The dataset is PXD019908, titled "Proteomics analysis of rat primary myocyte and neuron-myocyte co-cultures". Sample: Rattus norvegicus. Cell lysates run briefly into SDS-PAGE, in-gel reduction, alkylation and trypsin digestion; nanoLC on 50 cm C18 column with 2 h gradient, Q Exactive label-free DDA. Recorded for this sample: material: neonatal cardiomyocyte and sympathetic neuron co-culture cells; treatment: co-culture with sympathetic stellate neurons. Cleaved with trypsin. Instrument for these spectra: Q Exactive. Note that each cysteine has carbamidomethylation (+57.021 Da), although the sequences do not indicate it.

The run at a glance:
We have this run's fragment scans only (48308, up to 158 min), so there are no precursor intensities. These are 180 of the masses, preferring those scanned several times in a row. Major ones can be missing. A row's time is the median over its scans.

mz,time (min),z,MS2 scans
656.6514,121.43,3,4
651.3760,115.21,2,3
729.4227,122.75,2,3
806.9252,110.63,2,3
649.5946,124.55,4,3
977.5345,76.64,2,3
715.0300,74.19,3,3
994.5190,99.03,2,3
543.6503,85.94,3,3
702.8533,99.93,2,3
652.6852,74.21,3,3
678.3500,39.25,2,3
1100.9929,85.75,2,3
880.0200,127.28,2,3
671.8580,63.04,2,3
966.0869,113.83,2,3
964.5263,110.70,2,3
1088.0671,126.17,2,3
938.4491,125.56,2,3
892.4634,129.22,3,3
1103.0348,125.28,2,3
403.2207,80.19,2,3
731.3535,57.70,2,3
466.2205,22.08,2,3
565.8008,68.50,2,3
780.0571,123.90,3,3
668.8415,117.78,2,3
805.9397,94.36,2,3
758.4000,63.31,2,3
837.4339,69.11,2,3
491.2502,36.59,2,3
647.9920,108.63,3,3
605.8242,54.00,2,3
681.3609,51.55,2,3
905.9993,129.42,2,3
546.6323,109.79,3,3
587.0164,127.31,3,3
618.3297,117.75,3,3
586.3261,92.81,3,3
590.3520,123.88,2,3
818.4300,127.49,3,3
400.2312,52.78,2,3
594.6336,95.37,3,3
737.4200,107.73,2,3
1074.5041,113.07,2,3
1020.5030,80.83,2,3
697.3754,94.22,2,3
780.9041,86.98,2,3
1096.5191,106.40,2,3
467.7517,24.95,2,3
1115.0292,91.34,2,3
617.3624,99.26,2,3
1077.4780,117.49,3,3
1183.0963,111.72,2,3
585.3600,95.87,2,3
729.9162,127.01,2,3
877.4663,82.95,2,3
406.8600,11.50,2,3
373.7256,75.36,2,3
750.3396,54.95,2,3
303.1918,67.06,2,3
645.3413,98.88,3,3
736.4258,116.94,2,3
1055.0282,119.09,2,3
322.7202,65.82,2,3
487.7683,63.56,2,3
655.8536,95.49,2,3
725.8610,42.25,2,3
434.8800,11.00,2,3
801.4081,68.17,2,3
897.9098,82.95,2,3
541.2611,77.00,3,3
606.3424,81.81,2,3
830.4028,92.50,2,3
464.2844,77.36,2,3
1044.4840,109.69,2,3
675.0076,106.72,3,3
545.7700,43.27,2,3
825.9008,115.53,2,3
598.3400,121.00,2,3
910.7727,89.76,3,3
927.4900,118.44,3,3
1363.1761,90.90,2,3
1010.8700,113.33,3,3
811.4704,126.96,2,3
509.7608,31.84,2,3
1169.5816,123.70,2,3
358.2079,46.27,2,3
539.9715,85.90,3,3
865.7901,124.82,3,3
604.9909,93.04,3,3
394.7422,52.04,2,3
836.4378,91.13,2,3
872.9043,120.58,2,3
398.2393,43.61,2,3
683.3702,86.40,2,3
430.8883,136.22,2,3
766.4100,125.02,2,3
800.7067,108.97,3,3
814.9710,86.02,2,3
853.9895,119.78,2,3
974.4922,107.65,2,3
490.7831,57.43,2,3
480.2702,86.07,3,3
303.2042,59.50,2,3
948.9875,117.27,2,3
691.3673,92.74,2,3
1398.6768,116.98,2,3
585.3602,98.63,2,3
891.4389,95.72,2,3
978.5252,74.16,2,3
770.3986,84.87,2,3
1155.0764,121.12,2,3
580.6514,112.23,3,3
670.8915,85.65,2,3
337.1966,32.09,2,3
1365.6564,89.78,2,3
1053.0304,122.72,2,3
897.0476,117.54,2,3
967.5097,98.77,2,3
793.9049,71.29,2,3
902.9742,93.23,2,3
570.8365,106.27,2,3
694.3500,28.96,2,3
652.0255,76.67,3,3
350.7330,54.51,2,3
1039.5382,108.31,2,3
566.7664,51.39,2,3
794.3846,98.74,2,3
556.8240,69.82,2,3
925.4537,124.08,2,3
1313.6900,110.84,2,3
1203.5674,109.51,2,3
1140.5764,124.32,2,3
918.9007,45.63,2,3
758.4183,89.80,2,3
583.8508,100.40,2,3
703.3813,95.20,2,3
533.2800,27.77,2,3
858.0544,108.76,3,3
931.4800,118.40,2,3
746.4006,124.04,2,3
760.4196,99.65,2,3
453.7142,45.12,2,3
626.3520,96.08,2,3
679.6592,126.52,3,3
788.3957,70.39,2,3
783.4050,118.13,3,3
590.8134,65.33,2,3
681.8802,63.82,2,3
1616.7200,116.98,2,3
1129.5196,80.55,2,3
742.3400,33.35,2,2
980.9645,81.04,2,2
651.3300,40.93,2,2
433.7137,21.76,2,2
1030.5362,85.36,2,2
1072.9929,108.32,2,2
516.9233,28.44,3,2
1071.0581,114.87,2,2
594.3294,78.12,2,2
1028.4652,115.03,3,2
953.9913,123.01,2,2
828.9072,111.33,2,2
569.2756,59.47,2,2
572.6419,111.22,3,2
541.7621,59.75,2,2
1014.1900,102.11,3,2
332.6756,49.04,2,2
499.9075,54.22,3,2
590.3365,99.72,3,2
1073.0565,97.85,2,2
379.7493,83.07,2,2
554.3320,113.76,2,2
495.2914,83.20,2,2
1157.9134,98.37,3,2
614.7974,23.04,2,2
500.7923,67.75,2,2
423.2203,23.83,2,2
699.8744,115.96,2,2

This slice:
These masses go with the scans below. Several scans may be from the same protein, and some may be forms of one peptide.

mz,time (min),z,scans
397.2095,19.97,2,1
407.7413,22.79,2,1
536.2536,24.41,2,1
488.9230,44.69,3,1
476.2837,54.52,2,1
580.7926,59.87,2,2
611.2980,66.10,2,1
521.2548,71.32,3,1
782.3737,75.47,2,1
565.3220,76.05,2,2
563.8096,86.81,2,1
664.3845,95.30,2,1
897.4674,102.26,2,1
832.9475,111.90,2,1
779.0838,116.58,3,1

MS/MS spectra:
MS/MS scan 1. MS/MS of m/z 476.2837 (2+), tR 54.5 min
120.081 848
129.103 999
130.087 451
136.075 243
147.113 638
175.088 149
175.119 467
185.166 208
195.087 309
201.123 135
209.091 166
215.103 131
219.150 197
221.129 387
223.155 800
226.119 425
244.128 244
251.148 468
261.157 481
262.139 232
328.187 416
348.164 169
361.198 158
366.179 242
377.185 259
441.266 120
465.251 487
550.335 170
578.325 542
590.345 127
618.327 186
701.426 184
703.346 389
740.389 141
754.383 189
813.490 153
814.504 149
Peptide call: HIDVLINK
Assignment confidence: 99%
Labelled peaks:
mz,ion
129.103,y1-H2O
130.087,y1-NH3
147.113,y1
215.103,int DV
223.155,a2
244.128,y2-NH3
251.148,b2
261.157,y2
328.187,int IDV
348.164,b3-H2O
366.179,b3
465.251,b4
550.335,a5
578.325,b5
701.426,y6
814.504,y7

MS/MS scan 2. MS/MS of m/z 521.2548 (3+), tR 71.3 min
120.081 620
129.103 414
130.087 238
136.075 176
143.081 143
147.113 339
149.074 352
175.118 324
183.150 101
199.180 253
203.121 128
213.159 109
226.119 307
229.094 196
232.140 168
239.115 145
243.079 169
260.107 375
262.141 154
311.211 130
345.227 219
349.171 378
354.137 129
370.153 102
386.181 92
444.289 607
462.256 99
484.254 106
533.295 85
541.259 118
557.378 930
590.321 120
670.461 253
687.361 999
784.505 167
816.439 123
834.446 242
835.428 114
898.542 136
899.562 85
Peptide call: MQVMTHFPGAISDK
Assignment confidence: 99%
Labelled peaks:
mz,ion
120.081,F immonium
129.103,y1-H2O
130.087,y1-NH3
147.113,y1
226.119,int PGA
243.079,b2-NH3
260.107,b2
262.141,y2
349.171,y3
370.153,int MTH
386.181,int THF
462.256,y4
533.295,y5
541.259,int PGAISD
590.321,y6
687.361,y7
816.439,y8-H2O
834.446,y8

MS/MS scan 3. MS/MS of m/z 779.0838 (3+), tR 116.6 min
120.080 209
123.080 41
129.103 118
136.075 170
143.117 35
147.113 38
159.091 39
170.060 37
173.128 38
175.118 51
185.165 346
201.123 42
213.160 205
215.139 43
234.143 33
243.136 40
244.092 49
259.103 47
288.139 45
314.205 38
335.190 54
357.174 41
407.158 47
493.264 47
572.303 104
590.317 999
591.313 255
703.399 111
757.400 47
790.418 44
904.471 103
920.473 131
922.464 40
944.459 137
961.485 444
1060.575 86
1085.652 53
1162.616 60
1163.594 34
Peptide call: VLTSLDQYLELVGNSLPGTTSK
Assignment confidence: 99%
Labelled peaks:
mz,ion
129.103,y1-H2O
136.075,Y immonium
147.113,y1
173.128,int SL-CO
185.165,a2
201.123,int SL
213.160,b2
215.139,int LT
234.143,y2
243.136,int LE
244.092,int DQ
259.103,int GNS
314.205,b3
335.190,y3
357.174,int LDQ
407.158,int DQY
493.264,y5
572.303,y6-H2O
590.317,y6
703.399,y7
757.400,b7
790.418,y8
904.471,y9
920.473,b8
944.459,y10-NH3
961.485,y10
1060.575,y11
1162.616,b10

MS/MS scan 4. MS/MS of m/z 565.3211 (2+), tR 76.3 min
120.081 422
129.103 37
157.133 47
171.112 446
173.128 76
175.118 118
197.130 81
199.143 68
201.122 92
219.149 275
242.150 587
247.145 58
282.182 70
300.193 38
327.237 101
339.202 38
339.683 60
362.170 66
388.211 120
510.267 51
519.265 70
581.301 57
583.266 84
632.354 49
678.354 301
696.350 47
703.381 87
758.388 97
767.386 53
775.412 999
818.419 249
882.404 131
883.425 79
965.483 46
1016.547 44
Peptide call: LGALPPAFSTR
Assignment confidence: 99%
Labelled peaks:
mz,ion
120.081,F immonium
171.112,b2
175.118,y1
242.150,b3
282.182,int ALP
339.202,int GALP
339.683,y6^2
388.211,y7^2
510.267,y4
581.301,y5
678.354,y6
758.388,y7-NH3
775.412,y7
1016.547,y10
Likely interfering peptide: VFDAIM[Oxidation]NFR (2+), giving b2 247.145, b3 362.170, y4 583.266, y5 696.350, y6 767.386

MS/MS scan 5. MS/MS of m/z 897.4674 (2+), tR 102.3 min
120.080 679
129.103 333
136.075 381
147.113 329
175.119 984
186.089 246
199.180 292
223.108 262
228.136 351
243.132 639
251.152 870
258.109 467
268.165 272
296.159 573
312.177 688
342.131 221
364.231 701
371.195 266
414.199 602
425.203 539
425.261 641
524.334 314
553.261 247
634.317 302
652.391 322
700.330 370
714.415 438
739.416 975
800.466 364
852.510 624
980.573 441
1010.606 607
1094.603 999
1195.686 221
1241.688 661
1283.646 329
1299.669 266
Peptide call: [Gln->pyro-Glu]-QALEQFNQLSQVLHR
Assignment confidence: 99%
Labelled peaks:
mz,ion
120.080,F immonium
175.119,y1
228.136,int QV
243.132,int LE
251.152,int LH
258.109,int EQ
268.165,a3
296.159,b3
312.177,y2
371.195,int LEQ
425.203,b4
425.261,y3
524.334,y4
553.261,b5
652.391,y5
700.330,b6
739.416,y6
852.510,y7
980.573,y8
1094.603,y9
1241.688,y10

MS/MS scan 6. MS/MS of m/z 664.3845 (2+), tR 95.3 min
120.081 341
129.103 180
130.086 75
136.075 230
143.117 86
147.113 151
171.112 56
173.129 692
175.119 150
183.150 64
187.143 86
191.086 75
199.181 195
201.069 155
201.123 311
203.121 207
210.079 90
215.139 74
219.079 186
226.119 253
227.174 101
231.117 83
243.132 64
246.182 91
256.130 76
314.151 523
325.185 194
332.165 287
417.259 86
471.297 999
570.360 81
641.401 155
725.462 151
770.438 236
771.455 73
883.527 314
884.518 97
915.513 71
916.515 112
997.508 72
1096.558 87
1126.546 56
Peptide call: MSLILEAVPQVK
Assignment confidence: 99%
Labelled peaks:
mz,ion
129.103,y1-H2O
130.086,y1-NH3
143.117,int AV-CO
147.113,y1
171.112,int AV
173.129,int SL-CO
191.086,a2
201.069,b2-H2O
201.123,int SL
215.139,int LE-CO
219.079,b2
226.119,int PQ
243.132,int LE
246.182,y2
314.151,b3-H2O
332.165,b3
471.297,y4
570.360,y5
641.401,y6
770.438,y7
883.527,y8

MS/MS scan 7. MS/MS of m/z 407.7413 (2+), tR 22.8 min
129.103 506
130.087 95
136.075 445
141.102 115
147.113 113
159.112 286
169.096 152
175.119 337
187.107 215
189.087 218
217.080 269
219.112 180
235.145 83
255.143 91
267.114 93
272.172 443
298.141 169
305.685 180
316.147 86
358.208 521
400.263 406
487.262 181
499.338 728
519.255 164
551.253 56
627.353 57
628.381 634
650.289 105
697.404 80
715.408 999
Peptide call: VSEVKPR
Assignment confidence: 99%
Labelled peaks:
mz,ion
159.112,a2
169.096,b2-H2O
175.119,y1
187.107,b2
189.087,int SE-CO
217.080,int SE
255.143,y2-NH3
272.172,y2
298.141,b3-H2O
305.685,y5-H2O^2
316.147,b3
358.208,y6^2
400.263,y3
499.338,y4
628.381,y5
697.404,y6-H2O
715.408,y6

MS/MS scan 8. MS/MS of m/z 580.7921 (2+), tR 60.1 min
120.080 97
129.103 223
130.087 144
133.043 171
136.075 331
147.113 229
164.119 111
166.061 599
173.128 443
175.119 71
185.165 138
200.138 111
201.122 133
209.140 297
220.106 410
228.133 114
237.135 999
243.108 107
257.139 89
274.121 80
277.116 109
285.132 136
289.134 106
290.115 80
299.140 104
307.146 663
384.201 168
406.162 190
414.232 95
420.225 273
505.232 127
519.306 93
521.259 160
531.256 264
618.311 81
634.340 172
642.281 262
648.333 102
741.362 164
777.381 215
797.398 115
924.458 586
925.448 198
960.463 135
Peptide call: VHFEEVLCK
Assignment confidence: 99%
Labelled peaks:
mz,ion
120.080,F immonium
129.103,y1-H2O
130.087,y1-NH3
133.043,C(cam) immonium
147.113,y1
209.140,a2
237.135,b2
257.139,int HF-CO
274.121,int LC
285.132,int HF
289.134,y2-H2O
290.115,y2-NH3
307.146,y2
384.201,b3
406.162,int FEE
420.225,y3
505.232,int FEEV
519.306,y4
531.256,y8^2
642.281,b5
648.333,y5
741.362,b6
777.381,y6
924.458,y7

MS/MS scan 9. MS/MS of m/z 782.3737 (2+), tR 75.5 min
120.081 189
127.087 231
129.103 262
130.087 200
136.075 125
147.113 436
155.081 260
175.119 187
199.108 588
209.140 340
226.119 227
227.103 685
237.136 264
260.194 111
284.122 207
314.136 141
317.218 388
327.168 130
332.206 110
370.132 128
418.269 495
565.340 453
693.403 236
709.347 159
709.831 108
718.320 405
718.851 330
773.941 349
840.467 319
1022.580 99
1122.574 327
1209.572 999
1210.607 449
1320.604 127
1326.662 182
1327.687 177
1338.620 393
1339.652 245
Peptide call: AGPESD[Dehydrated]GQFQFTGIK
Assignment confidence: 85%
Labelled peaks:
mz,ion
120.081,F immonium
127.087,int GP-CO
129.103,y1-H2O
130.087,y1-NH3
147.113,y1
155.081,int GP
199.108,int PE-CO
226.119,b3
227.103,int PE
260.194,y2
314.136,int PES
317.218,y3
418.269,y4
565.340,y5
693.403,y6
709.347,y13-H2O^2
709.831,y13-NH3^2
840.467,y7
1122.574,y10
1209.572,y11
1320.604,y12-H2O
1338.620,y12

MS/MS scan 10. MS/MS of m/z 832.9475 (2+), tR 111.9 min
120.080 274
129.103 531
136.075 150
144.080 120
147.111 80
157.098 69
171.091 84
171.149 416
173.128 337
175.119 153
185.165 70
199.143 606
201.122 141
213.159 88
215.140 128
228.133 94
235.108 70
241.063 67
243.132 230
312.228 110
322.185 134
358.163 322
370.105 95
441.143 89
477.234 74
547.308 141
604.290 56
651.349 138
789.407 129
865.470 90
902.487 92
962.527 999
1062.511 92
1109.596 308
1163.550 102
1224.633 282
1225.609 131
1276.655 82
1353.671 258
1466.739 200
Peptide call: VVLEDFPTISLEFR
Assignment confidence: 99%
Labelled peaks:
mz,ion
120.080,F immonium
171.149,a2
173.128,int IS-CO
175.119,y1
185.165,int VL-CO
199.143,b2
201.122,int IS
213.159,int VL
215.140,int TI
243.132,int LE
312.228,b3
322.185,y2
358.163,int LED
477.234,int SLEF
651.349,y5
865.470,y7
962.527,y8
1109.596,y9
1224.633,y10
1353.671,y11
1466.739,y12

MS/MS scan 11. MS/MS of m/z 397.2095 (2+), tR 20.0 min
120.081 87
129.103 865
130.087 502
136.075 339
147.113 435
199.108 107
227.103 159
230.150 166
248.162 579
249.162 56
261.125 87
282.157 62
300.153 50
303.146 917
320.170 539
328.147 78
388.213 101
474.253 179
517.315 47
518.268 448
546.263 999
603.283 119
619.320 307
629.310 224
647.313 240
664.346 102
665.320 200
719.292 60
Peptide call: unidentified

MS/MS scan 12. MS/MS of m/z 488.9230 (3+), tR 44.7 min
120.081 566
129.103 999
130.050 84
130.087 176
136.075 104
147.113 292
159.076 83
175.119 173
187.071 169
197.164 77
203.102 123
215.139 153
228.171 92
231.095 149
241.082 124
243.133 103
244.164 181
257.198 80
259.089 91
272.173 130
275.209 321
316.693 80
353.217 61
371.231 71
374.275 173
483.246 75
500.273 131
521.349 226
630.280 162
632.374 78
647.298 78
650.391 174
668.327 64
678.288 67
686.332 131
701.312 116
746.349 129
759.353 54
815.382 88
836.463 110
Peptide call: KLEEEGEEFVKK
Assignment confidence: 99%
Labelled peaks:
mz,ion
120.081,F immonium
129.103,y1-H2O
130.087,y1-NH3
147.113,y1
159.076,int EG-CO
187.071,int EG
215.139,int LE-CO
228.171,int VK
243.133,int LE
257.198,y2-H2O
275.209,y2
316.693,y5-H2O^2
353.217,b3-H2O
371.231,b3
374.275,y3
500.273,b4
521.349,y4
632.374,y5-H2O
650.391,y5
668.327,b6-H2O
686.332,b6
815.382,b7
836.463,y7

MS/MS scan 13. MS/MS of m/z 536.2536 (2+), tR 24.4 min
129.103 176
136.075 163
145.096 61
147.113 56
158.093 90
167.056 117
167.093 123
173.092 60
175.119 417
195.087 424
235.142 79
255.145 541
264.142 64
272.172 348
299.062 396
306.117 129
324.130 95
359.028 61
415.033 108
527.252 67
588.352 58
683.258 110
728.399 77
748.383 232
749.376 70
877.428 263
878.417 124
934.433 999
Peptide call: HGECAQTIR
Assignment confidence: 99%
Labelled peaks:
mz,ion
158.093,y1-NH3
167.093,a2
175.119,y1
195.087,b2
306.117,b3-H2O
324.130,b3
527.252,parent-H2O^2
588.352,y5
683.258,b6
748.383,y6
877.428,y7
934.433,y8

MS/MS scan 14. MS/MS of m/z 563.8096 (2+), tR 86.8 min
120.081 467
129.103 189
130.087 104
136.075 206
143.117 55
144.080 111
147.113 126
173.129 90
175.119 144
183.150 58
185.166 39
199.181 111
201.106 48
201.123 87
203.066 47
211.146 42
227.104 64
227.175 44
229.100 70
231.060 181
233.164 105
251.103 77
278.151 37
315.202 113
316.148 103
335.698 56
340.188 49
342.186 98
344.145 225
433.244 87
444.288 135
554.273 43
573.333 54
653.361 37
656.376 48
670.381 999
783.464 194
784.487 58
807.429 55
Peptide call: DDILPELGVR
Assignment confidence: 99%
Labelled peaks:
mz,ion
175.119,y1
199.181,int IL-CO
203.066,a2
227.104,int PE
227.175,int IL
231.060,b2
316.148,a3
335.698,y6^2
344.145,b3
444.288,y4
554.273,b5
573.333,y5
653.361,y6-NH3
670.381,y6
783.464,y7

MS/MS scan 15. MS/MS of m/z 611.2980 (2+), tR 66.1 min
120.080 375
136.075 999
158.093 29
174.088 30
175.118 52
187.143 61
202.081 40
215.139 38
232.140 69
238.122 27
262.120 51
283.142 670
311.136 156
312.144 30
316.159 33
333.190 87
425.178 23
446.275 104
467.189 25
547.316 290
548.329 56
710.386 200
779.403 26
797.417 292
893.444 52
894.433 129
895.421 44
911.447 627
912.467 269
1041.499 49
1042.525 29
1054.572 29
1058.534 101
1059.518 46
Peptide call: YFNSYTLTGR
Assignment confidence: 99%
Labelled peaks:
mz,ion
120.080,F immonium
136.075,Y immonium
158.093,y1-NH3
174.088,int NS-CO
175.118,y1
187.143,int TL-CO
202.081,int NS
215.139,int TL
232.140,y2
262.120,int FN
283.142,a2
311.136,b2
316.159,y3-NH3
333.190,y3
425.178,b3
446.275,y4
547.316,y5
710.386,y6
779.403,y7-H2O
797.417,y7
893.444,y8-H2O
894.433,y8-NH3
911.447,y8
1041.499,y9-NH3
1058.534,y9

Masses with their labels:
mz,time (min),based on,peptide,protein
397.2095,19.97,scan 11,unknown,-
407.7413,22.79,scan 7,VSEVKPR,Mcm7
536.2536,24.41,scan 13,HGECAQTIR,Plaa
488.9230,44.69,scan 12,KLEEEGEEFVKK,Scp2
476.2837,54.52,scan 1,HIDVLINK,Scp2
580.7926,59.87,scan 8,VHFEEVLCK,Niban2
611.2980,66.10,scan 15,YFNSYTLTGR,Atp5mk
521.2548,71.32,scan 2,MQVMTHFPGAISDK,Bdh1
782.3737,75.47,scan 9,AGPESD[Dehydrated]GQFQFTGIK,Atp5mk
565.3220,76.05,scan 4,LGALPPAFSTR,Snd1
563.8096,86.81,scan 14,DDILPELGVR,Cars1
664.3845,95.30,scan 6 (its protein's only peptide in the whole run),MSLILEAVPQVK,Gmpr (rests on one peptide)
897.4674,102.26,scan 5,[Gln->pyro-Glu]-QALEQFNQLSQVLHR,Anapc2
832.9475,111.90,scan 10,VVLEDFPTISLEFR,Fdft1
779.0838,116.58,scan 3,VLTSLDQYLELVGNSLPGTTSK,Niban2

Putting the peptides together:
- Scans 1 and 12: 2 peptides of Sterol carrier protein 2 (Scp2, P11915). These scans cover residues 143-150 and 443-454 of its 547 residues.
- Scans 3 and 8: 2 peptides of Protein Niban 2 (Niban2, B4F7E8). These scans cover residues 124-145 and 285-293 of its 747 residues.
- Scans 9 and 15: 2 peptides of ATP synthase F(0) complex subunit k, mitochondrial (Atp5mk, Q9JJW3). These scans cover residues 2-16 and 18-27 of its 58 residues.